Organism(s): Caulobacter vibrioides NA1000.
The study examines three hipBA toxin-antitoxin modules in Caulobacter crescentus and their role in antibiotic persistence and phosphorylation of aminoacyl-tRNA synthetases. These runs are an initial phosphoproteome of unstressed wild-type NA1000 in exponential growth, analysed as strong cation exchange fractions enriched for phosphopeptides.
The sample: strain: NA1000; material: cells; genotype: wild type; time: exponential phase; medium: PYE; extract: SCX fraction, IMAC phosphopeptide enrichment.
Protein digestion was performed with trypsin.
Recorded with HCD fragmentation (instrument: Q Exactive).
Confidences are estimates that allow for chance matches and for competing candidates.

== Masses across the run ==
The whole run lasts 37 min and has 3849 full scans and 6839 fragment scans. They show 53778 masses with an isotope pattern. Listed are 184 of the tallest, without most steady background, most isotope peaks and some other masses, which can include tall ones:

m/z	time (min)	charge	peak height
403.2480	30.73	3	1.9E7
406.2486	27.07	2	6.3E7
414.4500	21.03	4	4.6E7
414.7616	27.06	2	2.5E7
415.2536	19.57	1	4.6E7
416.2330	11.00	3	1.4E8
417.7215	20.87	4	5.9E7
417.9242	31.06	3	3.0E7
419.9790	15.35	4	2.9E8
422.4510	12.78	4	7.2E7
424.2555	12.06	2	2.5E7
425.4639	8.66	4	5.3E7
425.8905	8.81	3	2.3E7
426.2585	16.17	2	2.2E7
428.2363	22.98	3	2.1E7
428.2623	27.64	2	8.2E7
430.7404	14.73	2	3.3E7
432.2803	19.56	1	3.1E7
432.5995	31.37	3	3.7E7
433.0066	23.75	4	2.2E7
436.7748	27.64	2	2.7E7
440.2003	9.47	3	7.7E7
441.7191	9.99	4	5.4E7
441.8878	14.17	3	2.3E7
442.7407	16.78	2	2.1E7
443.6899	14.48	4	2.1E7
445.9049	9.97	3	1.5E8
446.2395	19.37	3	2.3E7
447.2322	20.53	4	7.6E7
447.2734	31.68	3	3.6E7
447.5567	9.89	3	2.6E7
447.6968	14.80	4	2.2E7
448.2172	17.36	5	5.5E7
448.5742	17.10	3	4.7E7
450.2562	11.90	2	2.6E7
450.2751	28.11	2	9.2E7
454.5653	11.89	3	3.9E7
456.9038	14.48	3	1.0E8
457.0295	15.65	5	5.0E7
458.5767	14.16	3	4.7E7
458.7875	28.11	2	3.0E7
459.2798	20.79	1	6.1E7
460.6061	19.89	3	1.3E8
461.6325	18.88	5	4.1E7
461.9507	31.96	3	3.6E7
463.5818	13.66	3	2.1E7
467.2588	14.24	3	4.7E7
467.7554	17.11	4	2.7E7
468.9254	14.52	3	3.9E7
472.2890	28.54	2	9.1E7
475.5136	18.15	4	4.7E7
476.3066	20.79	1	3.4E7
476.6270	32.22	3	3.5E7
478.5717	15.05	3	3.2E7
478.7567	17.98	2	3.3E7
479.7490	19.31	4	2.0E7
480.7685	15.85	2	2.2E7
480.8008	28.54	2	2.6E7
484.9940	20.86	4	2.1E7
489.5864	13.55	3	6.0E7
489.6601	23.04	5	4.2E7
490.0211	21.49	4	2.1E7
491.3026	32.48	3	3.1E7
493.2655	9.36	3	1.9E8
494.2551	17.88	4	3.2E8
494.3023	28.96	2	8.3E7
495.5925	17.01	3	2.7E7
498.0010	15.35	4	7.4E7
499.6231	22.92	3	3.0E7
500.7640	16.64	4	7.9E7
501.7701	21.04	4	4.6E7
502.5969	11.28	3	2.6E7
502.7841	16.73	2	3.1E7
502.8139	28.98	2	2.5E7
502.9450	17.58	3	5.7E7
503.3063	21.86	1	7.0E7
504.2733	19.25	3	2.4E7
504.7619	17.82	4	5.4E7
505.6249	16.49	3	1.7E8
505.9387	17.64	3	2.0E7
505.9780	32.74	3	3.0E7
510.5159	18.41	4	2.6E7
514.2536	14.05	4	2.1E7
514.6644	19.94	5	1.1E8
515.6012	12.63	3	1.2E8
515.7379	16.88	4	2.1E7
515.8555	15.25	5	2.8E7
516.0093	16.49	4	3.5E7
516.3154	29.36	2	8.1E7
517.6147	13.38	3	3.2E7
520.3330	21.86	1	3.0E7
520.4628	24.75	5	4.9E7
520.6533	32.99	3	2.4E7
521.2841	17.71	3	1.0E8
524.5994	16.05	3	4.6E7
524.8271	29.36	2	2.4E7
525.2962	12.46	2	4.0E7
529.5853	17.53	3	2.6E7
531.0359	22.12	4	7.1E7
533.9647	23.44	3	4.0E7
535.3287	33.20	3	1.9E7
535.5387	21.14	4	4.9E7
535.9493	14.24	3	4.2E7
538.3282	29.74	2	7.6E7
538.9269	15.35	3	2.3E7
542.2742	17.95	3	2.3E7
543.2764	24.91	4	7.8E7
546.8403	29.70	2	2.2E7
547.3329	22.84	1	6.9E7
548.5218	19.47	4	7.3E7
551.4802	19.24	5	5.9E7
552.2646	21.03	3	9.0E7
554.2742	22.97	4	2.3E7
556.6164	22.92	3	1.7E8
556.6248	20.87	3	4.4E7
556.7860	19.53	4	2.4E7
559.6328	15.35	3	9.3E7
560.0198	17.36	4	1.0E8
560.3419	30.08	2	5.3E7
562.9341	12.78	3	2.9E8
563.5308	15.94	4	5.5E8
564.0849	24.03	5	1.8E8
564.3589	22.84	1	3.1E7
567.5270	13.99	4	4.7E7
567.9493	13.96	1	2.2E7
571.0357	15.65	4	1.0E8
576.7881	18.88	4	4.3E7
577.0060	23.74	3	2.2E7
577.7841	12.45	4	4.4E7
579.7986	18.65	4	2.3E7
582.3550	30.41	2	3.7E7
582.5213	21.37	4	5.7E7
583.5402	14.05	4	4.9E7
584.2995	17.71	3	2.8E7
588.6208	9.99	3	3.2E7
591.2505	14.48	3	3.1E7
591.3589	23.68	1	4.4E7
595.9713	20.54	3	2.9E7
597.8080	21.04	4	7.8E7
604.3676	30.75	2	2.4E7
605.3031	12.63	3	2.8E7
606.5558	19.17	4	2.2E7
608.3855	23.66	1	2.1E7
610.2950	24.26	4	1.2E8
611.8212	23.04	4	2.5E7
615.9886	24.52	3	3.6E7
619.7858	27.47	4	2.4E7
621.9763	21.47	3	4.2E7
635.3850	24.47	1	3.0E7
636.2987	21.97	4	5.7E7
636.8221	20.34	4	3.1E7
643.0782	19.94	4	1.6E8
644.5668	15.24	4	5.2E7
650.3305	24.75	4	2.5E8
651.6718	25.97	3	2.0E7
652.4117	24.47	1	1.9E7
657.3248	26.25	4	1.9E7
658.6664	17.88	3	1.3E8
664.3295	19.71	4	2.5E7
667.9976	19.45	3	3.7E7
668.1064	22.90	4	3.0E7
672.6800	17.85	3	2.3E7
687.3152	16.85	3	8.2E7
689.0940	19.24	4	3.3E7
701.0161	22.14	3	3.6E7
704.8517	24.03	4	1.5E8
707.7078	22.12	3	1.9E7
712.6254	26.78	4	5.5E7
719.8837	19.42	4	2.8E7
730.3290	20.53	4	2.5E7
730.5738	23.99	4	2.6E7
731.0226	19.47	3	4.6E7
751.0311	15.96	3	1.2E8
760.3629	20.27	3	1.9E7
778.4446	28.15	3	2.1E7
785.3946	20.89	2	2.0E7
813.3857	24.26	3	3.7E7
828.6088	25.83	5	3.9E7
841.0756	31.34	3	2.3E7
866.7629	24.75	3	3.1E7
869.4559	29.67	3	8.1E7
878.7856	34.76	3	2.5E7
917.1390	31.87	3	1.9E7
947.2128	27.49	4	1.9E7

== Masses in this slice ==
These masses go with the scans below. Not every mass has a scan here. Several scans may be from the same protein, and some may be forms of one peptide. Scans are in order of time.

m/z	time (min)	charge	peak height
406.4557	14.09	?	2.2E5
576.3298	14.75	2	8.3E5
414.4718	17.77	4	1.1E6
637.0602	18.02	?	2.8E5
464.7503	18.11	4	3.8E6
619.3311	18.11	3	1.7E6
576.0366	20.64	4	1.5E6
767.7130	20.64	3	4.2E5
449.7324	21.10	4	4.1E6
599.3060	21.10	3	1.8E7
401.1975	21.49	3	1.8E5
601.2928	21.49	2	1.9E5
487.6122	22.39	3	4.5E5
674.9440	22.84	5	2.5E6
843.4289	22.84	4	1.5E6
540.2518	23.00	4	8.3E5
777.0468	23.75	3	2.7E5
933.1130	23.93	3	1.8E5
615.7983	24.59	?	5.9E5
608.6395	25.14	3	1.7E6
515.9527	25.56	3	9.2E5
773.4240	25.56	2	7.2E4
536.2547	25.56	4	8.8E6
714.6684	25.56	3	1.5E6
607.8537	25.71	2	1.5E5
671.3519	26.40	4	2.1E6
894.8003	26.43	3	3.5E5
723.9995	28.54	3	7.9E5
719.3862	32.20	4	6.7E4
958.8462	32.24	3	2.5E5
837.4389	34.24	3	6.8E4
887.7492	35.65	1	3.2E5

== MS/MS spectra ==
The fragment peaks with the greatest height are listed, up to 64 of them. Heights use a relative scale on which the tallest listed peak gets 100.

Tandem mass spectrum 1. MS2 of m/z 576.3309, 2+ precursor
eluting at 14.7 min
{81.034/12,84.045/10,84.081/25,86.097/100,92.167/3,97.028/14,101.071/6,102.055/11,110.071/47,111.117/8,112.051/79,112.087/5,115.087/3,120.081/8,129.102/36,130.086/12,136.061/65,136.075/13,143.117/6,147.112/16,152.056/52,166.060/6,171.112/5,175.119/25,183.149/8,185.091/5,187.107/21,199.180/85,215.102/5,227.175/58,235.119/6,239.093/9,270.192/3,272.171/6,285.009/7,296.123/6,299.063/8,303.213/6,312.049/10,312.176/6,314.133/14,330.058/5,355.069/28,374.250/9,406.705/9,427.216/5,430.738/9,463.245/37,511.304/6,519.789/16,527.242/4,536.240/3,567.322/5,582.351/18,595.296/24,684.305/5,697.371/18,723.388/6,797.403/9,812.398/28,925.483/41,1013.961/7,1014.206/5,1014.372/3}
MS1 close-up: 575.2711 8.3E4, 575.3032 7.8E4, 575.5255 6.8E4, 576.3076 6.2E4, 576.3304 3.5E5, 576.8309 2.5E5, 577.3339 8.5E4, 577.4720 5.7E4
Putative peptide: LLLDDAHARK (0.99)
What each peak is: 147.112 -> y(1), 303.213 -> y(2), 374.250 -> y(3), 511.304 -> y(4), 582.351 -> y(5), 697.371 -> y(6), 812.398 -> y(7), 406.705 -> y(7) 2+, 925.483 -> y(8), 463.245 -> y(8) 2+, 519.789 -> y(9) 2+, 227.175 -> b(2), 129.102 -> y(1)-H2O, 130.086 -> y(1)-NH3, 199.180 -> a(2), 567.322 -> precursor-H2O 2+, 84.081 -> K-NH3 immonium, 86.097 -> L/I immonium, 110.071 -> H immonium, 112.087 -> R-NH3 immonium

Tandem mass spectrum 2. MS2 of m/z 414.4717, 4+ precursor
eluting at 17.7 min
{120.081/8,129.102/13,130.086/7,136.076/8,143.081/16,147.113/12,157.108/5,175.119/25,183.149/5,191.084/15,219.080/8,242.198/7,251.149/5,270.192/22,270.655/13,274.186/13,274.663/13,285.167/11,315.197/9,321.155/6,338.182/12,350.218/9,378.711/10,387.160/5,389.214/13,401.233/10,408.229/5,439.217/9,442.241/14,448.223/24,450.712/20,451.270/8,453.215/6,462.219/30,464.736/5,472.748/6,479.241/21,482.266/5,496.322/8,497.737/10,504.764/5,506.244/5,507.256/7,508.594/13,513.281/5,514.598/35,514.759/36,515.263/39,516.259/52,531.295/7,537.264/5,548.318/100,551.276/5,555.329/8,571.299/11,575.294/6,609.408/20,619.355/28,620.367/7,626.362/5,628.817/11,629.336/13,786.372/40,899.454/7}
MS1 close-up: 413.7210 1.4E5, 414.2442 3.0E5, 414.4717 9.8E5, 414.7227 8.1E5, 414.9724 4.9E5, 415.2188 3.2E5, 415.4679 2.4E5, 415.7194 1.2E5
Putative peptide: IGRLDATGDHAPLYR (0.99)
What each peak is: 175.119 -> y(1), 338.182 -> y(2), 451.270 -> y(3), 548.318 -> y(4), 274.663 -> y(4) 2+, 619.355 -> y(5), 378.711 -> y(6) 2+, 464.736 -> y(8) 2+, 515.263 -> y(9) 2+, 514.598 -> y(14) 3+, 555.329 -> b(5), 626.362 -> b(6), 899.454 -> b(9), 157.108 -> y(1)-H2O, 321.155 -> y(2)-NH3, 531.295 -> y(4)-NH3, 442.241 -> internal-GRLD, 136.076 -> Y immonium

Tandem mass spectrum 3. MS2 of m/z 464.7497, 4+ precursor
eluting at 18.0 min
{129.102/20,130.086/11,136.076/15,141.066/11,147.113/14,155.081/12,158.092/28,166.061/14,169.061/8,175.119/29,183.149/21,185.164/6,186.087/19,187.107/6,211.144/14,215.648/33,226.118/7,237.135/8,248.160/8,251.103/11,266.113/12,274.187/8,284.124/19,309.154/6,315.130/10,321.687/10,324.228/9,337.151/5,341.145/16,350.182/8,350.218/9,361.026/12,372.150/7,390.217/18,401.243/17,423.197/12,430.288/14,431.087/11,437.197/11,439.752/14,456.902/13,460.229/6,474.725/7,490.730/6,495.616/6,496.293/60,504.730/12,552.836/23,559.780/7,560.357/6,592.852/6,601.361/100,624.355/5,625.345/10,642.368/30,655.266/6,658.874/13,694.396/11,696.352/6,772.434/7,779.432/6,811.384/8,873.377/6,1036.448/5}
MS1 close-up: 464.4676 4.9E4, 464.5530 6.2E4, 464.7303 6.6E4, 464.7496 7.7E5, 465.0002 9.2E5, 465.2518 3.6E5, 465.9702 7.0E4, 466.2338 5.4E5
Putative peptide: NAEGPADPIIVHPDVRR (0.99)
What each peak is: 175.119 -> y(1), 430.288 -> y(3), 215.648 -> y(3) 2+, 642.368 -> y(5), 321.687 -> y(5) 2+, 779.432 -> y(6), 390.217 -> y(6) 2+, 439.752 -> y(7) 2+, 496.293 -> y(8) 2+, 552.836 -> y(9) 2+, 601.361 -> y(10) 2+, 401.243 -> y(10) 3+, 658.874 -> y(11) 2+, 694.396 -> y(12) 2+, 495.616 -> y(13) 3+, 186.087 -> b(2), 315.130 -> b(3), 372.150 -> b(4), 655.266 -> b(7), 624.355 -> y(5)-H2O, 625.345 -> y(5)-NH3, 592.852 -> y(10)-NH3 2+, 169.061 -> b(2)-NH3, 158.092 -> a(2), 155.081 -> internal-GP, 183.149 -> internal-PI-CO, 211.144 -> internal-PI, 226.118 -> internal-GPA, 237.135 -> internal-VH, 266.113 -> internal-EGP-H2O, 284.124 -> internal-EGP, 324.228 -> internal-PII, 341.145 -> internal-GPAD, 350.218 -> internal-IVH, 560.357 -> internal-PIIVH

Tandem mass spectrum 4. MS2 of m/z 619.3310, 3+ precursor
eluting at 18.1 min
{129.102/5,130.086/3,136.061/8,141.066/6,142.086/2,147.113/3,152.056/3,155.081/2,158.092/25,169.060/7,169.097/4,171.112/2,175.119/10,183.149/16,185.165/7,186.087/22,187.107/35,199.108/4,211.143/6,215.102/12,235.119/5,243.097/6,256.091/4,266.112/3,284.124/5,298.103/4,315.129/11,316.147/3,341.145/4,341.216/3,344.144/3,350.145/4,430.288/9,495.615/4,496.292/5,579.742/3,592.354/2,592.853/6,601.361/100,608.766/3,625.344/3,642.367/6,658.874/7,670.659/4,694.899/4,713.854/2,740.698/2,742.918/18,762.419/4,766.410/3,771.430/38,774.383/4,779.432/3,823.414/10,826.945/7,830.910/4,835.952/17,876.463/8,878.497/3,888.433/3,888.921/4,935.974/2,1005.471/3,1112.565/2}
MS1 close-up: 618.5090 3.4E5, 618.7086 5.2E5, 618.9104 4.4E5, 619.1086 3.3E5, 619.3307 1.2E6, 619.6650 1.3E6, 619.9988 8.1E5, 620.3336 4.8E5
The same neutral mass as scan 3, at another charge and at about the same time. Shared peaks include that scan's b(3), y(1), y(3), y(5), y(6), y(8) 2+, y(10) 2+ and y(11) 2+.
Putative peptide: NAEGPADPIIVHPDVRR (0.99)
What each peak is: 175.119 -> y(1), 430.288 -> y(3), 642.367 -> y(5), 779.432 -> y(6), 878.497 -> y(7), 496.292 -> y(8) 2+, 601.361 -> y(10) 2+, 658.874 -> y(11) 2+, 742.918 -> y(13) 2+, 771.430 -> y(14) 2+, 835.952 -> y(15) 2+, 186.087 -> b(2), 315.129 -> b(3), 713.854 -> b(14) 2+, 625.344 -> y(5)-NH3, 592.354 -> y(10)-H2O 2+, 592.853 -> y(10)-NH3 2+, 762.419 -> y(14)-H2O 2+, 826.945 -> y(15)-H2O 2+, 169.060 -> b(2)-NH3, 298.103 -> b(3)-NH3, 158.092 -> a(2), 155.081 -> internal-GP, 169.097 -> internal-PA, 183.149 -> internal-PI-CO, 187.107 -> internal-DV-CO, 211.143 -> internal-PI, 215.102 -> internal-DV, 235.119 -> internal-HP, 266.112 -> internal-EGP-H2O, 284.124 -> internal-EGP, 341.145 -> internal-GPAD, 350.145 -> internal-HPD

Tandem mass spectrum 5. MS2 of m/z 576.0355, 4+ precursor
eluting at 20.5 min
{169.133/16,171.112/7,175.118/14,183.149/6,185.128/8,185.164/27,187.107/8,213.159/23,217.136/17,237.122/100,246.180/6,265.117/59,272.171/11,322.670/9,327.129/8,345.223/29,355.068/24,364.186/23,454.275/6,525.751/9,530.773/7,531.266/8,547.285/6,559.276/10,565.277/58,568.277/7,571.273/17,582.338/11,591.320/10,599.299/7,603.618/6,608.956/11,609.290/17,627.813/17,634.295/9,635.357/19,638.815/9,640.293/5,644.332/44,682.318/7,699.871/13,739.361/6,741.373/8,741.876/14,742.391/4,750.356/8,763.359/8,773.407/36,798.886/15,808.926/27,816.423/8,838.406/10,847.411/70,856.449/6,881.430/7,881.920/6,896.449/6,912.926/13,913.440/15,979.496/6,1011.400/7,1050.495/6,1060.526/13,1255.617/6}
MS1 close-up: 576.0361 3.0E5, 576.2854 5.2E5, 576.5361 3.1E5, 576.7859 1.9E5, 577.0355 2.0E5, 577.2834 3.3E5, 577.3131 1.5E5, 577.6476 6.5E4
Putative peptide: TYVIMPDNIGHGGSSKPSDGLR (0.99)
What each peak is: 175.118 -> y(1), 345.223 -> y(3), 547.285 -> y(5), 644.332 -> y(6), 322.670 -> y(6) 2+, 1060.526 -> y(11), 530.773 -> y(11) 2+, 599.299 -> y(12) 2+, 627.813 -> y(13) 2+, 741.373 -> y(15) 2+, 798.886 -> y(16) 2+, 847.411 -> y(17) 2+, 565.277 -> y(17) 3+, 912.926 -> y(18) 2+, 608.956 -> y(18) 3+, 265.117 -> b(2), 364.186 -> b(3), 838.406 -> y(17)-H2O 2+, 237.122 -> a(2), 171.112 -> internal-IG, 185.164 -> internal-VI-CO, 213.159 -> internal-VI, 327.129 -> internal-PDN, 634.295 -> internal-PDNIGH, 609.290 -> y(18) 3+ isotope, 741.876 -> y(15) 2+ isotope

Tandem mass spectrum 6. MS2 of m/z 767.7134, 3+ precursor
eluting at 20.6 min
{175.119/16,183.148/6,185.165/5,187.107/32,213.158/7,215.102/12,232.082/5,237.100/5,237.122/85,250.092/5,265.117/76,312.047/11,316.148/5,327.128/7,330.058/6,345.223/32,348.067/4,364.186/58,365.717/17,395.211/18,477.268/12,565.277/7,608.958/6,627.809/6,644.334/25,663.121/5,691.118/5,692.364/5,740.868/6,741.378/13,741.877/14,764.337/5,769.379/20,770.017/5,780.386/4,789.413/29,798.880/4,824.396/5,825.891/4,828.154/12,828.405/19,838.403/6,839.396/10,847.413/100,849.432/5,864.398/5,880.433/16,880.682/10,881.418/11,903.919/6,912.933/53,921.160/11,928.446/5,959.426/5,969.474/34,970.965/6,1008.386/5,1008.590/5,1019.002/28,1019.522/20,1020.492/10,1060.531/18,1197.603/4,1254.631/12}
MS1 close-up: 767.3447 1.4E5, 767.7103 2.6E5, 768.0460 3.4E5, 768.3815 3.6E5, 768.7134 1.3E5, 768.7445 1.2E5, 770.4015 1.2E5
Same neutral mass as scan 5, at another charge and at about the same time. Shared peaks include scan 5's y(3), y(6), y(11), y(13) 2+, y(15) 2+, y(16) 2+, y(17) 2+ and y(18) 2+.
Putative peptide: TYVIMPDNIGHGGSSKPSDGLR (0.99)
What each peak is: 175.119 -> y(1), 345.223 -> y(3), 644.334 -> y(6), 1060.531 -> y(11), 1197.603 -> y(12), 627.809 -> y(13) 2+, 741.378 -> y(15) 2+, 798.880 -> y(16) 2+, 847.413 -> y(17) 2+, 912.933 -> y(18) 2+, 969.474 -> y(19) 2+, 1019.002 -> y(20) 2+, 265.117 -> b(2), 364.186 -> b(3), 477.268 -> b(4), 838.403 -> y(17)-H2O 2+, 903.919 -> y(18)-H2O 2+, 237.122 -> a(2), 185.165 -> internal-VI-CO, 213.158 -> internal-VI, 327.128 -> internal-PDN, 741.877 -> y(15) 2+ isotope

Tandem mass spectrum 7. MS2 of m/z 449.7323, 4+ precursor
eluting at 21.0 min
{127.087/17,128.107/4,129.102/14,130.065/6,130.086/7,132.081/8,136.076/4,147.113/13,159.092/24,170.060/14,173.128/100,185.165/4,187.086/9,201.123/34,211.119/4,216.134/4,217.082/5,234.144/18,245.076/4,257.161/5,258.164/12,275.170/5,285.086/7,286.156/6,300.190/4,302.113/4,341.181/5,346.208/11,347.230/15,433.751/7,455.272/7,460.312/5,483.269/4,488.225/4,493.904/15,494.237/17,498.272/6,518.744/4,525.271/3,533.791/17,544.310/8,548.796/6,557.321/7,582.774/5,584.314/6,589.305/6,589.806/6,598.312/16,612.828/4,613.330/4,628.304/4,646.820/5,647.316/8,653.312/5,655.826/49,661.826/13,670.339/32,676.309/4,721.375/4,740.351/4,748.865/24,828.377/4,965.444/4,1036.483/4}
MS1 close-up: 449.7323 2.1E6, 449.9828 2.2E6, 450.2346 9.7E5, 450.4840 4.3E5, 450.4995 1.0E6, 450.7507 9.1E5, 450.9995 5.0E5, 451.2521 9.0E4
Putative peptide: SLVWDEAENRIHAQK (0.99)
What each peak is: 147.113 -> y(1), 275.170 -> y(2), 346.208 -> y(3), 483.269 -> y(4), 433.751 -> y(7) 2+, 498.272 -> y(8) 2+, 533.791 -> y(9) 2+, 598.312 -> y(10) 2+, 655.826 -> y(11) 2+, 748.865 -> y(12) 2+, 201.123 -> b(2), 300.190 -> b(3), 129.102 -> y(1)-H2O, 130.086 -> y(1)-NH3, 257.161 -> y(2)-H2O, 589.305 -> y(10)-H2O 2+, 646.820 -> y(11)-H2O 2+, 647.316 -> y(11)-NH3 2+, 740.351 -> y(12)-NH3 2+, 173.128 -> a(2), 217.082 -> internal-DE-CO, 245.076 -> internal-DE, 286.156 -> internal-VW, 302.113 -> internal-WD, 159.092 -> W immonium, 589.806 -> y(10)-H2O 2+ isotope
Probably mixed in: ARLNEQIRDAGDILSK, 4+, precursor 450.50. Ions: 234.144 -> y(2), 347.230 -> y(3), 455.272 -> b(4), 460.312 -> y(4), 584.314 -> b(5)

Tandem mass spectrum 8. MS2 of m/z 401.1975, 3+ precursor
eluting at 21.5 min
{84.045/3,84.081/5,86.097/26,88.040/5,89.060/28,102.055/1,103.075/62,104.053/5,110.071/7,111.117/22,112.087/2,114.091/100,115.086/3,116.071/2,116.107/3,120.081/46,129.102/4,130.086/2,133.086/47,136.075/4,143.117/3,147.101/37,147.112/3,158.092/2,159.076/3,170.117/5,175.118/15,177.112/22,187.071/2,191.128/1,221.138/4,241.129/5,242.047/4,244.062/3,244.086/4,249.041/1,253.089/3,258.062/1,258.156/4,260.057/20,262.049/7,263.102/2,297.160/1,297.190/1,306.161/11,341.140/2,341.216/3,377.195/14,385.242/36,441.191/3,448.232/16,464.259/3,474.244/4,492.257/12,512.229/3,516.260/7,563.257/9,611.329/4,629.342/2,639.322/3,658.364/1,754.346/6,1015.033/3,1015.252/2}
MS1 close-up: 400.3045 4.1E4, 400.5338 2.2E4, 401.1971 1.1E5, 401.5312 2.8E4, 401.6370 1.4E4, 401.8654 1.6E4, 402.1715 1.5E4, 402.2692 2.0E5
Putative peptide: TRFSFDAAMR (0.99)
What each peak is: 175.118 -> y(1), 306.161 -> y(2), 377.195 -> y(3), 448.232 -> y(4), 563.257 -> y(5), 258.156 -> b(2), 492.257 -> b(4), 639.322 -> b(5), 754.346 -> b(6), 158.092 -> y(1)-NH3, 241.129 -> b(2)-NH3, 474.244 -> b(4)-H2O, 464.259 -> a(4), 611.329 -> a(5), 88.040 -> D immonium, 104.053 -> M immonium, 112.087 -> R-NH3 immonium, 120.081 -> F immonium

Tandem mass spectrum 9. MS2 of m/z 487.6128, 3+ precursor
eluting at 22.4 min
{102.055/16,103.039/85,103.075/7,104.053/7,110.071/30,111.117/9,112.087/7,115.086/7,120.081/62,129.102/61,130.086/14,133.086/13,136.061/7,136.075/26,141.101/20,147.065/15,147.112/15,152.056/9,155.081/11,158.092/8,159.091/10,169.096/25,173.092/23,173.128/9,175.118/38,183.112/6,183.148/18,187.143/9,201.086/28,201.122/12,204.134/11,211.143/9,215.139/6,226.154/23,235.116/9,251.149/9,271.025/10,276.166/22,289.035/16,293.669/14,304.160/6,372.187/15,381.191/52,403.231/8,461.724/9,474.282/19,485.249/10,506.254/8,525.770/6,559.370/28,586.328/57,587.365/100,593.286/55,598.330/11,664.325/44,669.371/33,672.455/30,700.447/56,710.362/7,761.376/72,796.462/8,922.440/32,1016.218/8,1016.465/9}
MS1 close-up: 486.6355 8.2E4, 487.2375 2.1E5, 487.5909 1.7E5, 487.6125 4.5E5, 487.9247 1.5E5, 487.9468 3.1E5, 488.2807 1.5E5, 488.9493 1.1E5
Putative peptide: ARFVLIPASTETR (0.99)
What each peak is: 175.118 -> y(1), 276.166 -> y(2), 506.254 -> y(4), 593.286 -> y(5), 664.325 -> y(6), 761.376 -> y(7), 381.191 -> y(7) 2+, 474.282 -> b(4), 587.365 -> b(5), 700.447 -> b(6), 158.092 -> y(1)-NH3, 372.187 -> y(7)-H2O 2+, 559.370 -> a(5), 672.455 -> a(6), 102.055 -> E immonium, 112.087 -> R-NH3 immonium, 120.081 -> F immonium

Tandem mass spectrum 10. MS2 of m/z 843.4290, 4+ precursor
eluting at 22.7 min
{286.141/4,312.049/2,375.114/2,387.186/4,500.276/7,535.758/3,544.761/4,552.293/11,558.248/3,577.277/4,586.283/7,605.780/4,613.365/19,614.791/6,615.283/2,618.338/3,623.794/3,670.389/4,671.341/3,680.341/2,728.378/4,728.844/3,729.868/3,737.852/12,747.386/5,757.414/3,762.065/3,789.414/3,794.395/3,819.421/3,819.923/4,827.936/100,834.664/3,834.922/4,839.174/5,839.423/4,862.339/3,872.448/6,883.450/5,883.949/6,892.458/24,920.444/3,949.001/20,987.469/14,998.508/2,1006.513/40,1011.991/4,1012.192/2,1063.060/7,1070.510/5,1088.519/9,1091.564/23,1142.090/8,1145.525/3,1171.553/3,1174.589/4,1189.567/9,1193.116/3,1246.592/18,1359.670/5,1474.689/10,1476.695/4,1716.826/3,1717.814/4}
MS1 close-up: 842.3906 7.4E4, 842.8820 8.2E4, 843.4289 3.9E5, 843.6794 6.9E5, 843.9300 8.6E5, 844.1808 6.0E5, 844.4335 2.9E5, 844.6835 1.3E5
Putative peptide: ERTLIGSDDTTGLDLEPVQRPSKDEAMAAVR (0.99)
What each peak is: 618.338 -> y(6), 747.386 -> y(7), 1174.589 -> y(11), 729.868 -> y(13) 2+, 827.936 -> y(15) 2+, 552.293 -> y(15) 3+, 892.458 -> y(16) 2+, 949.001 -> y(17) 2+, 1006.513 -> y(18) 2+, 671.341 -> y(18) 3+, 1063.060 -> y(19) 2+, 1091.564 -> y(20) 2+, 1142.090 -> y(21) 2+, 500.276 -> b(4), 613.365 -> b(5), 670.389 -> b(6), 757.414 -> b(7), 872.448 -> b(8), 987.469 -> b(9), 1088.519 -> b(10), 544.761 -> b(10) 2+, 1189.567 -> b(11), 1246.592 -> b(12), 623.794 -> b(12) 2+, 1359.670 -> b(13), 680.341 -> b(13) 2+, 1474.689 -> b(14), 737.852 -> b(14) 2+, 794.395 -> b(15) 2+, 1716.826 -> b(16), 819.421 -> y(15)-NH3 2+, 883.450 -> y(16)-H2O 2+, 883.949 -> y(16)-NH3 2+, 1070.510 -> b(10)-H2O, 535.758 -> b(10)-H2O 2+, 1171.553 -> b(11)-H2O, 586.283 -> b(11)-H2O 2+, 614.791 -> b(12)-H2O 2+, 615.283 -> b(12)-NH3 2+, 728.844 -> b(14)-H2O 2+, 1011.991 -> b(19)-H2O 2+, 839.174 -> precursor-NH3 4+, 286.141 -> internal-GLD, 375.114 -> internal-GSDD, 387.186 -> internal-TGLD, 819.923 -> y(15)-NH3 2+ isotope, 839.423 -> precursor-NH3 4+ isotope

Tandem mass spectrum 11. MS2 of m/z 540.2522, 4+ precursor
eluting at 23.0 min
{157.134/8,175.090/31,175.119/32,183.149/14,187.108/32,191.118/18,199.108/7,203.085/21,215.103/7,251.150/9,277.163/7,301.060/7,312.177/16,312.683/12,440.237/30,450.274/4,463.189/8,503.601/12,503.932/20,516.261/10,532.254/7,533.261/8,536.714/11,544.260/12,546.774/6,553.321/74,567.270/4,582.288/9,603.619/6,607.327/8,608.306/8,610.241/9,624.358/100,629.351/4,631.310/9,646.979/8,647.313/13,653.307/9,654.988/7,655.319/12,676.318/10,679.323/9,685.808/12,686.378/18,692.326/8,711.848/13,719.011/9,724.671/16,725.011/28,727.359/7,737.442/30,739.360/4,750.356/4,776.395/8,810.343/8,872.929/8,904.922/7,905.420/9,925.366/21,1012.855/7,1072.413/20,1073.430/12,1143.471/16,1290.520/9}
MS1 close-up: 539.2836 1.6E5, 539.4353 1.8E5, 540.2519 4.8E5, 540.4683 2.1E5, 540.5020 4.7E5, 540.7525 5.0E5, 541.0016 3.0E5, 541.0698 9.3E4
Putative peptide: MAFPRYDYDDM[+15.9949]IALQHR (0.90); alternatively M[+15.9949]AFPRYDYDDMIALQHR (0.10)
What each peak is for the first candidate: 175.119 -> y(1), 312.177 -> y(2), 440.237 -> y(3), 553.321 -> y(4), 277.163 -> y(4) 2+, 624.358 -> y(5), 312.683 -> y(5) 2+, 737.442 -> y(6), 904.922 -> y(14) 2+, 603.619 -> y(14) 3+, 676.318 -> y(16) 3+, 203.085 -> b(2), 607.327 -> y(5)-NH3, 872.929 -> y(14)-CH4SO 2+, 175.090 -> a(2), 532.254 -> internal-PRYD, 810.343 -> internal-PRYDYD, 905.420 -> y(14) 2+ isotope

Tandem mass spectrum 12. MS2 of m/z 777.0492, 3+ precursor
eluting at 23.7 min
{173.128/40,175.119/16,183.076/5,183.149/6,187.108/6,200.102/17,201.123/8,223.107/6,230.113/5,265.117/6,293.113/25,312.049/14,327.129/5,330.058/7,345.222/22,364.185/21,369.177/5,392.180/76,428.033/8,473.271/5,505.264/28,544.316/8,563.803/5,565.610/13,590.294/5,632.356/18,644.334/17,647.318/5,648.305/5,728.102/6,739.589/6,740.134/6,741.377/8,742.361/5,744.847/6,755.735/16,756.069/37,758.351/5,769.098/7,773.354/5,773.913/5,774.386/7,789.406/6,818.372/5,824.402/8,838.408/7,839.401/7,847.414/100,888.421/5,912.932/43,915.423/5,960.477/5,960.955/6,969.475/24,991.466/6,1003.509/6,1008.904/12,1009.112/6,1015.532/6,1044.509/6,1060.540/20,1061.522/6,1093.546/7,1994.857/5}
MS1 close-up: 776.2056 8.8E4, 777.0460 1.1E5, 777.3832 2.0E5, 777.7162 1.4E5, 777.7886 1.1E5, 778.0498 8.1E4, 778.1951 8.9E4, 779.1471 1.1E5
Putative peptide: [+27.9949]-TYVIMPDNIGHGGSSKPSDGLR (0.35)
What each peak is: 175.119 -> y(1), 345.222 -> y(3), 644.334 -> y(6), 1003.509 -> y(10), 1060.540 -> y(11), 741.377 -> y(15) 2+, 847.414 -> y(17) 2+, 912.932 -> y(18) 2+, 969.475 -> y(19) 2+, 293.113 -> b(2), 392.180 -> b(3), 505.264 -> b(4), 590.294 -> y(12)-H2O 2+, 838.408 -> y(17)-H2O 2+, 960.477 -> y(19)-H2O 2+, 960.955 -> y(19)-NH3 2+, 265.117 -> a(2), 364.185 -> a(3), 327.129 -> internal-PDN

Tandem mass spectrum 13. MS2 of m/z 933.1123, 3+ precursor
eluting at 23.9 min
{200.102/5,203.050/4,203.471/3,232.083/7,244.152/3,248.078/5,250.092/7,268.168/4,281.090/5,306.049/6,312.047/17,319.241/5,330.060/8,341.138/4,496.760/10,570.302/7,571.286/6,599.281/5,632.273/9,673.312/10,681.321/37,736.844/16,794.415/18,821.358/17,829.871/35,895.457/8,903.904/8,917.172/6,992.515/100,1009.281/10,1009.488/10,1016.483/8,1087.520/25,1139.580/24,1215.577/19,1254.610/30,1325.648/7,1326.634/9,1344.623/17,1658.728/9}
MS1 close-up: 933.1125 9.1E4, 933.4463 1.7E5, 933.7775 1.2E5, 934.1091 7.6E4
Putative peptide: [+27.9949]-HDLTHPSTVAQEQADFPTLGGSAAYR (0.75)
What each peak is: 681.321 -> y(7), 794.415 -> y(8), 895.457 -> y(9), 992.515 -> y(10), 496.760 -> y(10) 2+, 1139.580 -> y(11), 570.302 -> y(11) 2+, 1254.610 -> y(12), 1325.648 -> y(13), 281.090 -> b(2), 632.273 -> b(5), 1016.483 -> b(9), 1087.520 -> b(10), 1215.577 -> b(11), 1344.623 -> b(12), 736.844 -> b(13) 2+, 1658.728 -> b(15), 829.871 -> b(15) 2+, 599.281 -> b(11)-H2O 2+, 1326.634 -> b(12)-H2O, 821.358 -> b(15)-NH3 2+, 200.102 -> internal-AQ

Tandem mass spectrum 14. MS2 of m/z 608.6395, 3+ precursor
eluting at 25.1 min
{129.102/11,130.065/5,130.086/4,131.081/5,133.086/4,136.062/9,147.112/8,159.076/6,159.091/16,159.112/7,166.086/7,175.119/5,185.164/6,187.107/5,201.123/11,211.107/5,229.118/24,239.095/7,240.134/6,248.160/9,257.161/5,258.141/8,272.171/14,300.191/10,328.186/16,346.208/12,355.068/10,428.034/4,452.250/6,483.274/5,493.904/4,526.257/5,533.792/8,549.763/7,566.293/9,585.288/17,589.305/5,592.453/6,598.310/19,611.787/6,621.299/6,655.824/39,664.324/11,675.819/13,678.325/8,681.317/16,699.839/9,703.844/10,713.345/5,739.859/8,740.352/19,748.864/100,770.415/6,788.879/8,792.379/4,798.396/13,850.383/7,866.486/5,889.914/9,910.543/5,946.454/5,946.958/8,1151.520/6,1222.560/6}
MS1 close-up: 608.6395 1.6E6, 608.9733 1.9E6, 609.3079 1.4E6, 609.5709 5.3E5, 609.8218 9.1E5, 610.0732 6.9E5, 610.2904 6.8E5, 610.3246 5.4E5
Compared with scan 7, the neutral mass is about 28.00 Da heavier. The peaks in common include scan 7's y(1), y(3), y(9) 2+, y(10) 2+, y(11) 2+ and y(12) 2+. Moved by the same mass: that scan's b(2) to 229.118, b(3) to 328.186.
Putative peptide: [+27.9949]-SLVWDEAENRIHAQK (0.85)
What each peak is: 147.112 -> y(1), 346.208 -> y(3), 866.486 -> y(7), 533.792 -> y(9) 2+, 598.310 -> y(10) 2+, 655.824 -> y(11) 2+, 748.864 -> y(12) 2+, 798.396 -> y(13) 2+, 229.118 -> b(2), 328.186 -> b(3), 739.859 -> b(12) 2+, 129.102 -> y(1)-H2O, 130.086 -> y(1)-NH3, 257.161 -> y(2)-H2O, 258.141 -> y(2)-NH3, 589.305 -> y(10)-H2O 2+, 740.352 -> y(12)-NH3 2+, 211.107 -> b(2)-H2O, 201.123 -> a(2), 300.191 -> a(3), 159.091 -> W immonium

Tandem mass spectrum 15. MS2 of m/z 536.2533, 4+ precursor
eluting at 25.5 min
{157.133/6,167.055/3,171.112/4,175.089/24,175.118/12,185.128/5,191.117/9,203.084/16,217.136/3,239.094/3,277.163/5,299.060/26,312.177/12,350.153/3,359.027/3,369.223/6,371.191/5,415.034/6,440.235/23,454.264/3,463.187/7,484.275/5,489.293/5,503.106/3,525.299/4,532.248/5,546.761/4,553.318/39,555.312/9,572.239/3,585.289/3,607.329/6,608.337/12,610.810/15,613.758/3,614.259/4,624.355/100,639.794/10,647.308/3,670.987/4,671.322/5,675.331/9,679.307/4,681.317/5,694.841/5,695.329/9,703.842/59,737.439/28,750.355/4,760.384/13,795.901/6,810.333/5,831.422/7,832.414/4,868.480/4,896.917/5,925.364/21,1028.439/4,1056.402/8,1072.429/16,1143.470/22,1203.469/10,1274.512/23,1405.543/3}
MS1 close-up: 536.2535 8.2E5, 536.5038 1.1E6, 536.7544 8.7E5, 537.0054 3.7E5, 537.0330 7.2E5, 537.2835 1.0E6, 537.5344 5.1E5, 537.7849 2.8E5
Compared with scan 11, the neutral mass is about 16.00 Da lighter. Shared peaks include that scan's b(2), y(1), y(2), y(3), y(4), y(4) 2+, y(5) and y(6). Moved by the same mass, divided by the ion's charge: scan 11's y(14) 2+ to 896.917, y(16) 3+ to 670.987.
Putative peptide: MAFPRYDYDDMIALQHR (0.99)
What each peak is: 175.118 -> y(1), 312.177 -> y(2), 440.235 -> y(3), 553.318 -> y(4), 277.163 -> y(4) 2+, 624.355 -> y(5), 737.439 -> y(6), 369.223 -> y(6) 2+, 868.480 -> y(7), 896.917 -> y(14) 2+, 647.308 -> y(15) 3+, 670.987 -> y(16) 3+, 203.084 -> b(2), 350.153 -> b(3), 1274.512 -> b(10), 1405.543 -> b(11), 607.329 -> y(5)-NH3, 585.289 -> b(5)-H2O, 175.089 -> a(2), 157.133 -> internal-IA-CO, 185.128 -> internal-IA, 532.248 -> internal-PRYD, 671.322 -> y(16) 3+ isotope
Probably mixed in: TPTAIAAIGEYAREPDRWK, 4+, precursor 537.03. Ions: 371.191 -> b(4), 484.275 -> b(5), 489.293 -> y(3), 555.312 -> b(6)

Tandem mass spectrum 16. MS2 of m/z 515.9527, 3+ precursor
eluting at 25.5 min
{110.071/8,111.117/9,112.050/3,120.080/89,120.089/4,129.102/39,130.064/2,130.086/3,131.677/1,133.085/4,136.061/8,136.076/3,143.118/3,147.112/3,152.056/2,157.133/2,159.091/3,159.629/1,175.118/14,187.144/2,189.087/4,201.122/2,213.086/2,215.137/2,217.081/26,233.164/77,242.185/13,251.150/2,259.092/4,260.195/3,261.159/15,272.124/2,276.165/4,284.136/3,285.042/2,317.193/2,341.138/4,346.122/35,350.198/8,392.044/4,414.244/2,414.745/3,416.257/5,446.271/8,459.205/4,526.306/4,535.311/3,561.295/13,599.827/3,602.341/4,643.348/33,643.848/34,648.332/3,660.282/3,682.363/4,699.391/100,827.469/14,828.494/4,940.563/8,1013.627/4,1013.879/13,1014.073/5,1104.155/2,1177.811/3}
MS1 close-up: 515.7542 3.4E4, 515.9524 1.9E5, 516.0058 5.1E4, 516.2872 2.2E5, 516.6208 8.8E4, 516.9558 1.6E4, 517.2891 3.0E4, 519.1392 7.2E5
Putative peptide: FLSEELKPWVAAR (0.99)
What each peak is: 175.118 -> y(1), 317.193 -> y(3), 416.257 -> y(4), 602.341 -> y(5), 699.391 -> y(6), 350.198 -> y(6) 2+, 827.469 -> y(7), 414.244 -> y(7) 2+, 940.563 -> y(8), 535.311 -> y(9) 2+, 599.827 -> y(10) 2+, 643.348 -> y(11) 2+, 261.159 -> b(2), 682.363 -> y(6)-NH3, 526.306 -> y(9)-H2O 2+, 233.164 -> a(2), 189.087 -> internal-SE-CO, 201.122 -> internal-LS, 217.081 -> internal-SE, 242.185 -> internal-LK, 259.092 -> internal-EE, 284.136 -> internal-PW, 346.122 -> internal-SEE, 459.205 -> internal-LSEE, 120.080 -> F immonium, 159.091 -> W immonium, 643.848 -> y(11) 2+ isotope

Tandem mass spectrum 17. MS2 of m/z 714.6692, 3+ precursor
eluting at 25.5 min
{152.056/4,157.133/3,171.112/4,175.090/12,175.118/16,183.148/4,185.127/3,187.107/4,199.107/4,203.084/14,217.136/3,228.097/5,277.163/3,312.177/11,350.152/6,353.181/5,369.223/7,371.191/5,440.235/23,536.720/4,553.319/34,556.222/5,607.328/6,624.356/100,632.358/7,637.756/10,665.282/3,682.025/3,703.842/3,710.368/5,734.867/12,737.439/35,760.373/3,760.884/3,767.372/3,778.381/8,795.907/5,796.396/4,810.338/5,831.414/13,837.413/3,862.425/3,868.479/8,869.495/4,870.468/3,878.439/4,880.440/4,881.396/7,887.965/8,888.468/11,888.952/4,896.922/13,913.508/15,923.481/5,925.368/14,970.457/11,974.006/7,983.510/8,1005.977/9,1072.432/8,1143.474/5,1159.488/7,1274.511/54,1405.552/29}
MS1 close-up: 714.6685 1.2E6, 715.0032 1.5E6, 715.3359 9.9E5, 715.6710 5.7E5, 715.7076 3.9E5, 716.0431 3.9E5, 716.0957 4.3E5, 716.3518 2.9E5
The same neutral mass as scan 15, at another charge and at about the same time. Shared peaks include that scan's y(3), y(4), y(4) 2+, y(5), y(6), y(6) 2+, y(7) and y(14) 2+.
Putative peptide: MAFPRYDYDDMIALQHR (0.99)
What each peak is: 175.118 -> y(1), 312.177 -> y(2), 440.235 -> y(3), 553.319 -> y(4), 277.163 -> y(4) 2+, 624.356 -> y(5), 737.439 -> y(6), 369.223 -> y(6) 2+, 868.479 -> y(7), 983.510 -> y(8), 896.922 -> y(14) 2+, 970.457 -> y(15) 2+, 1005.977 -> y(16) 2+, 203.084 -> b(2), 350.152 -> b(3), 881.396 -> b(7), 1159.488 -> b(9), 1274.511 -> b(10), 637.756 -> b(10) 2+, 1405.552 -> b(11), 607.328 -> y(5)-NH3, 175.090 -> a(2), 157.133 -> internal-IA-CO, 185.127 -> internal-IA, 810.338 -> internal-PRYDYD

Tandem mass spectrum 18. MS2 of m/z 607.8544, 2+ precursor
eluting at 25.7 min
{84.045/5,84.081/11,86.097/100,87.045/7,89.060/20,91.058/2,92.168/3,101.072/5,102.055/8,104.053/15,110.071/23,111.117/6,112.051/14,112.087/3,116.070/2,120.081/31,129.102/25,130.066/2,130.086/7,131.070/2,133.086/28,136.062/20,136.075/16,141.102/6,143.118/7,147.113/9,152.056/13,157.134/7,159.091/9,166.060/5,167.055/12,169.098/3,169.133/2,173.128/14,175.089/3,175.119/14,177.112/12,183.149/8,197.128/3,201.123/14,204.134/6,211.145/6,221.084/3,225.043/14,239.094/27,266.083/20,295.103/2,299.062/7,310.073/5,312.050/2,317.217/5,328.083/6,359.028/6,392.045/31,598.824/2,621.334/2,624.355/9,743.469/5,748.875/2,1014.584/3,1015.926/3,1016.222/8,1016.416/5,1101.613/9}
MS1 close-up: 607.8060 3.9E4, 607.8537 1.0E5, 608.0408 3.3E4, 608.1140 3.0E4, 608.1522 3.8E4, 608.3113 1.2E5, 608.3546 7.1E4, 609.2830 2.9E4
Putative peptide: ISGDVDVLVLGK (0.99)
What each peak is: 147.113 -> y(1), 204.134 -> y(2), 317.217 -> y(3), 743.469 -> y(7), 1014.584 -> y(10), 1101.613 -> y(11), 201.123 -> b(2), 129.102 -> y(1)-H2O, 130.086 -> y(1)-NH3, 173.128 -> a(2), 84.081 -> K-NH3 immonium, 86.097 -> L/I immonium

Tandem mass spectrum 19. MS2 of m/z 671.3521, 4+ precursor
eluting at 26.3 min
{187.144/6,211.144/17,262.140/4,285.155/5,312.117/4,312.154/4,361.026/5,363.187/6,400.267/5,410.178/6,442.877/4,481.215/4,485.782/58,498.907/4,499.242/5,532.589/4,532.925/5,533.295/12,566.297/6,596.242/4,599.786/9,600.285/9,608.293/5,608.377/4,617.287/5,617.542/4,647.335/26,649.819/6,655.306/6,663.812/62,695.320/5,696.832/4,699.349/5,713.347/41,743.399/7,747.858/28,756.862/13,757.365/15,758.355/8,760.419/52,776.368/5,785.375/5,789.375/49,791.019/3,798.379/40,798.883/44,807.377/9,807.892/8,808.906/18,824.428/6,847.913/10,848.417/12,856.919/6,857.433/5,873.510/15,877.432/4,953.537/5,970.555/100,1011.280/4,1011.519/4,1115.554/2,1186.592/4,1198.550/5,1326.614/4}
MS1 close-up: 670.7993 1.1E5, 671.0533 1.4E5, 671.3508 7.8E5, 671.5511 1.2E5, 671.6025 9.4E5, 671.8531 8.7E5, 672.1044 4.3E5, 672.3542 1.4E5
Putative peptide: ANSHADVERFAQVSTVPIINGLTDK (0.99)
What each peak is: 262.140 -> y(2), 363.187 -> y(3), 533.295 -> y(5), 647.335 -> y(6), 760.419 -> y(7), 873.510 -> y(8), 970.555 -> y(9), 485.782 -> y(9) 2+, 410.178 -> b(4), 481.215 -> b(5), 596.242 -> b(6), 1198.550 -> b(11), 599.786 -> b(11) 2+, 1326.614 -> b(12), 663.812 -> b(12) 2+, 442.877 -> b(12) 3+, 713.347 -> b(13) 2+, 756.862 -> b(14) 2+, 856.919 -> b(16) 2+, 743.399 -> y(7)-NH3, 953.537 -> y(9)-NH3, 747.858 -> b(14)-H2O 2+, 798.379 -> b(15)-H2O 2+, 847.913 -> b(16)-H2O 2+, 211.144 -> internal-PI, 285.155 -> internal-ING, 608.377 -> internal-PIINGL, 600.285 -> b(11) 2+ isotope, 757.365 -> b(14) 2+ isotope, 798.883 -> b(15)-H2O 2+ isotope, 848.417 -> b(16)-H2O 2+ isotope

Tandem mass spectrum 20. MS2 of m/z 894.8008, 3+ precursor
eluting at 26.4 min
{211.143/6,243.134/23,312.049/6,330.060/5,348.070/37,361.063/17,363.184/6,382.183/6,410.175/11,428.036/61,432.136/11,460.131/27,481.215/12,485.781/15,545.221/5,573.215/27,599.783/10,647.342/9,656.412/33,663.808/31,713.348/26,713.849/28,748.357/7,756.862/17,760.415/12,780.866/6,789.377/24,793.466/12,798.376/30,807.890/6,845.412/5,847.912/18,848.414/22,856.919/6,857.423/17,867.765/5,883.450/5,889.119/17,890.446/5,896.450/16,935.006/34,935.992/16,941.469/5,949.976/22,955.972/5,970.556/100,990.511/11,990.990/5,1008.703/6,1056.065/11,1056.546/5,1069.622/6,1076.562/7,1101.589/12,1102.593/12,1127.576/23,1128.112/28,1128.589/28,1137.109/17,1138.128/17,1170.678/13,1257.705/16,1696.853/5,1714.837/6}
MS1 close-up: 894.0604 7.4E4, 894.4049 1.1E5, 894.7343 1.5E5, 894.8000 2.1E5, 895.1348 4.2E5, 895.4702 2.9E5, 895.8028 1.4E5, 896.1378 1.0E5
Same neutral mass as scan 19, in a different charge state and at about the same time. The peaks in common include scan 19's b(13) 2+, b(14) 2+, b(16) 2+, y(3), y(6), y(7), y(9) and y(9) 2+.
Putative peptide: ANSHADVERFAQVSTVPIINGLTDK (0.90)
What each peak is: 363.184 -> y(3), 647.342 -> y(6), 760.415 -> y(7), 970.556 -> y(9), 485.781 -> y(9) 2+, 1069.622 -> y(10), 1170.678 -> y(11), 1257.705 -> y(12), 1101.589 -> y(20) 2+, 1137.109 -> y(21) 2+, 410.175 -> b(4), 481.215 -> b(5), 599.783 -> b(11) 2+, 663.808 -> b(12) 2+, 713.348 -> b(13) 2+, 756.862 -> b(14) 2+, 856.919 -> b(16) 2+, 1128.112 -> y(21)-H2O 2+, 1128.589 -> y(21)-NH3 2+, 748.357 -> b(14)-NH3 2+, 798.376 -> b(15)-H2O 2+, 847.912 -> b(16)-H2O 2+, 848.414 -> b(16)-NH3 2+, 896.450 -> b(17)-H2O 2+, 382.183 -> a(4), 889.119 -> precursor-NH3 3+, 211.143 -> internal-PI, 713.849 -> b(13) 2+ isotope

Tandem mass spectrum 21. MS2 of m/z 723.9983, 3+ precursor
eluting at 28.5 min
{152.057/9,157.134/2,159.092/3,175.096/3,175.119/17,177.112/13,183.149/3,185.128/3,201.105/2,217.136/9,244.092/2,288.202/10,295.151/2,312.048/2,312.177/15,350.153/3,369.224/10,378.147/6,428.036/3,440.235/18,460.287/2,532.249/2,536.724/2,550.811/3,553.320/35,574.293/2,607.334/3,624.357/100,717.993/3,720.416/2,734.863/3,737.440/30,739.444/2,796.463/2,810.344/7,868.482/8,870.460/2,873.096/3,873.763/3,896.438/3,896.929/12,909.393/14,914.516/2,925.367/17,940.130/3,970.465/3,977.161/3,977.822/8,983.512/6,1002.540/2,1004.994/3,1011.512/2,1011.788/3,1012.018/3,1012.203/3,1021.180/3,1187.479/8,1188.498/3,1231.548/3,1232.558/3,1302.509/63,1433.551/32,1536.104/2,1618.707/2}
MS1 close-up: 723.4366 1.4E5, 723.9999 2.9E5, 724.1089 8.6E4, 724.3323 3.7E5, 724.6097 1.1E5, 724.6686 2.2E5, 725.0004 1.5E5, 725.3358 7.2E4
Against scan 17, this peptide measures about 27.99 Da heavier. The peaks in common include scan 17's y(4), y(5), y(6), y(6) 2+, y(7), y(8), y(14) 2+ and y(15) 2+. Shifted by that mass: scan 17's b(3) to 378.147, b(7) to 909.393, b(9) to 1187.479, b(10) to 1302.509, b(11) to 1433.551.
Putative peptide: [+27.9949]-MAFPRYDYDDMIALQHR (0.90)
What each peak is: 175.119 -> y(1), 312.177 -> y(2), 440.235 -> y(3), 553.320 -> y(4), 624.357 -> y(5), 737.440 -> y(6), 369.224 -> y(6) 2+, 868.482 -> y(7), 983.512 -> y(8), 896.929 -> y(14) 2+, 970.465 -> y(15) 2+, 378.147 -> b(3), 909.393 -> b(7), 1187.479 -> b(9), 1302.509 -> b(10), 1433.551 -> b(11), 295.151 -> y(2)-NH3, 607.334 -> y(5)-NH3, 720.416 -> y(6)-NH3, 350.153 -> a(3), 717.993 -> precursor-H2O 3+, 157.134 -> internal-IA-CO, 185.128 -> internal-IA, 532.249 -> internal-PRYD, 810.344 -> internal-PRYDYD

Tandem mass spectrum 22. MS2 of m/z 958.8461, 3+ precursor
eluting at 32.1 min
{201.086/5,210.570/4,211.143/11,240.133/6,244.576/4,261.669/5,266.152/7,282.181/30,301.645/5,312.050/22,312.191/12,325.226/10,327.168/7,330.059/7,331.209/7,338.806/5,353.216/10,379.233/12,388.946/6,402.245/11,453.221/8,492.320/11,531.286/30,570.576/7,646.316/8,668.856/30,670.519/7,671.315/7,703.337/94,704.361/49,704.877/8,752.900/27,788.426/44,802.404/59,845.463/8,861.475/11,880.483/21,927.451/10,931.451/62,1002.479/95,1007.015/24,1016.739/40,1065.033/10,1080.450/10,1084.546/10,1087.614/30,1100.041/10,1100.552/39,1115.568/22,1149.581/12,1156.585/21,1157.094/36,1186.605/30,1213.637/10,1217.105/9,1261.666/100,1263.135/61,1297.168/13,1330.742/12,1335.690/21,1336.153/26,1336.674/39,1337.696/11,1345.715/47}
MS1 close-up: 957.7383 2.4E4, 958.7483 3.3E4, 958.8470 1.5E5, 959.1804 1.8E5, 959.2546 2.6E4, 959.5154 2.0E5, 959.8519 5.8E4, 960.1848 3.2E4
Putative peptide: LAPAPIIADERLAELDALAEVGDEAGVR (0.98)
What each peak is: 331.209 -> y(3), 402.245 -> y(4), 531.286 -> y(5), 266.152 -> y(5) 2+, 646.316 -> y(6), 703.337 -> y(7), 802.404 -> y(8), 931.451 -> y(9), 1002.479 -> y(10), 1115.568 -> y(11), 1186.605 -> y(12), 1007.015 -> y(19) 2+, 1100.041 -> y(21) 2+, 1156.585 -> y(22) 2+, 1261.666 -> y(24) 2+, 1297.168 -> y(25) 2+, 1345.715 -> y(26) 2+, 282.181 -> b(3), 353.216 -> b(4), 880.483 -> b(17) 2+, 1336.674 -> y(26)-H2O 2+, 201.086 -> internal-AE, 211.143 -> internal-PI, 240.133 -> internal-APA, 379.233 -> internal-PAPI, 492.320 -> internal-PAPII, 1157.094 -> y(22) 2+ isotope

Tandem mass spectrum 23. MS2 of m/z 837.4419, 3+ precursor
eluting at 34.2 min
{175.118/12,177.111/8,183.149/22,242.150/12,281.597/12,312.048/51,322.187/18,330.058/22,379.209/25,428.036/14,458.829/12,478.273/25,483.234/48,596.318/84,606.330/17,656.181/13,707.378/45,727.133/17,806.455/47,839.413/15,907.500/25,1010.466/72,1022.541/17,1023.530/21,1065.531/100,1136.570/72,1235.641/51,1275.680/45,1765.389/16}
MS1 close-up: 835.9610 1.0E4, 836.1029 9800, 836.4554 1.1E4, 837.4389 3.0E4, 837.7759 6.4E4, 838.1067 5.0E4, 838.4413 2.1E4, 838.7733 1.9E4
Putative peptide: [+27.9949]-VFAHLPLSDGPIVNDSLTQVGFR (0.85)
What each peak is: 175.118 -> y(1), 322.187 -> y(2), 379.209 -> y(3), 478.273 -> y(4), 606.330 -> y(5), 707.378 -> y(6), 907.500 -> y(8), 1022.541 -> y(9), 1136.570 -> y(10), 1235.641 -> y(11), 483.234 -> b(4), 596.318 -> b(5), 806.455 -> b(7), 1065.531 -> b(10), 1275.680 -> b(12)

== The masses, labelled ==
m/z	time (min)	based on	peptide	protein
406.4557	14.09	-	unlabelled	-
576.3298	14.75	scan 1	LLLDDAHARK	argF
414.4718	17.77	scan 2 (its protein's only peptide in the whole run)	IGRLDATGDHAPLYR	GntR-family transcriptional regulator (A0A0H3C5X5) (rests on one peptide)
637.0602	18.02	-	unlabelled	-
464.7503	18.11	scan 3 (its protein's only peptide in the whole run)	NAEGPADPIIVHPDVRR	3-methylmercaptopropionyl-CoA dehydrogenase (A0A0H3C3Q3) (rests on one peptide)
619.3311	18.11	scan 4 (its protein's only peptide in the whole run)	NAEGPADPIIVHPDVRR	3-methylmercaptopropionyl-CoA dehydrogenase (A0A0H3C3Q3) (rests on one peptide)
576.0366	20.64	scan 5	TYVIMPDNIGHGGSSKPSDGLR	Homoserine O-acetyltransferase (A0A0H3CCS8)
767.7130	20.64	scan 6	TYVIMPDNIGHGGSSKPSDGLR	Homoserine O-acetyltransferase (A0A0H3CCS8)
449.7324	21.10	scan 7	SLVWDEAENRIHAQK	argF
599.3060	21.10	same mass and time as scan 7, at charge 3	SLVWDEAENRIHAQK	argF
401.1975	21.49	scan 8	TRFSFDAAMR	argF
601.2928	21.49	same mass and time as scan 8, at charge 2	TRFSFDAAMR	argF
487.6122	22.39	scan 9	ARFVLIPASTETR	Homoserine O-acetyltransferase (A0A0H3CCS8)
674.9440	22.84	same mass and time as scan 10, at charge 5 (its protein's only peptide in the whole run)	ERTLIGSDDTTGLDLEPVQRPSKDEAMAAVR	folE (rests on one peptide)
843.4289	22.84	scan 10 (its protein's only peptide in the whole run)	ERTLIGSDDTTGLDLEPVQRPSKDEAMAAVR	folE (rests on one peptide)
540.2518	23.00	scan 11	MAFPRYDYDDM[+15.9949]IALQHR (site uncertain)	Homoserine O-acetyltransferase (A0A0H3CCS8)
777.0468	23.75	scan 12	[+27.9949]-TYVIMPDNIGHGGSSKPSDGLR (only a guess)	Homoserine O-acetyltransferase (A0A0H3CCS8), if the peptide is right
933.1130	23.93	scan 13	[+27.9949]-HDLTHPSTVAQEQADFPTLGGSAAYR (uncertain)	Alpha/beta family hydrolase (A0A0H3C6K7), if the peptide is right
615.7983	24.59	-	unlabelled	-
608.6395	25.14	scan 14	[+27.9949]-SLVWDEAENRIHAQK	argF
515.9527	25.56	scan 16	FLSEELKPWVAAR	Alpha/beta family hydrolase (A0A0H3C6K7)
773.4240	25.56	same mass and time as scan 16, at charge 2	FLSEELKPWVAAR	Alpha/beta family hydrolase (A0A0H3C6K7)
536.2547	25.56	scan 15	MAFPRYDYDDMIALQHR	Homoserine O-acetyltransferase (A0A0H3CCS8)
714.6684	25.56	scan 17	MAFPRYDYDDMIALQHR	Homoserine O-acetyltransferase (A0A0H3CCS8)
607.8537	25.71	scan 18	ISGDVDVLVLGK	Electron transfer flavoprotein subunit alpha (A0A0H3C7R1)
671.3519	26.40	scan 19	ANSHADVERFAQVSTVPIINGLTDK	argF
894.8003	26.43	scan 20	ANSHADVERFAQVSTVPIINGLTDK	argF
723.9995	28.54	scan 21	[+27.9949]-MAFPRYDYDDMIALQHR	Homoserine O-acetyltransferase (A0A0H3CCS8)
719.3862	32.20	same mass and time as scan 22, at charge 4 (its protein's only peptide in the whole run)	LAPAPIIADERLAELDALAEVGDEAGVR	UDP-N-acetylglucosamine 4,6-dehydratase/UDP-D-quinovosamine 4-dehydrogenase (A0A0H3CEK5) (rests on one peptide)
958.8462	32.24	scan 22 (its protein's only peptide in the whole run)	LAPAPIIADERLAELDALAEVGDEAGVR	UDP-N-acetylglucosamine 4,6-dehydratase/UDP-D-quinovosamine 4-dehydrogenase (A0A0H3CEK5) (rests on one peptide)
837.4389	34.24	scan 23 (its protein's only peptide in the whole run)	[+27.9949]-VFAHLPLSDGPIVNDSLTQVGFR	bpt (rests on one peptide)
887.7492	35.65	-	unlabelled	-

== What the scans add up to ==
- Scans 1, 7, 8, 14, 19 and 20: 4 peptides of Ornithine carbamoyltransferase (argF, Q9A653). These scans cover residues 20-29, 62-71, 111-135 and 286-300 of its 311 residues.
- Scans 5, 6, 9, 11, 15, 17 and 21: 3 peptides of Homoserine O-acetyltransferase (CCNA_03309, A0A0H3CCS8). These scans cover residues 107-145 and 325-337 of its 358 residues. Scan 12 may belong here too.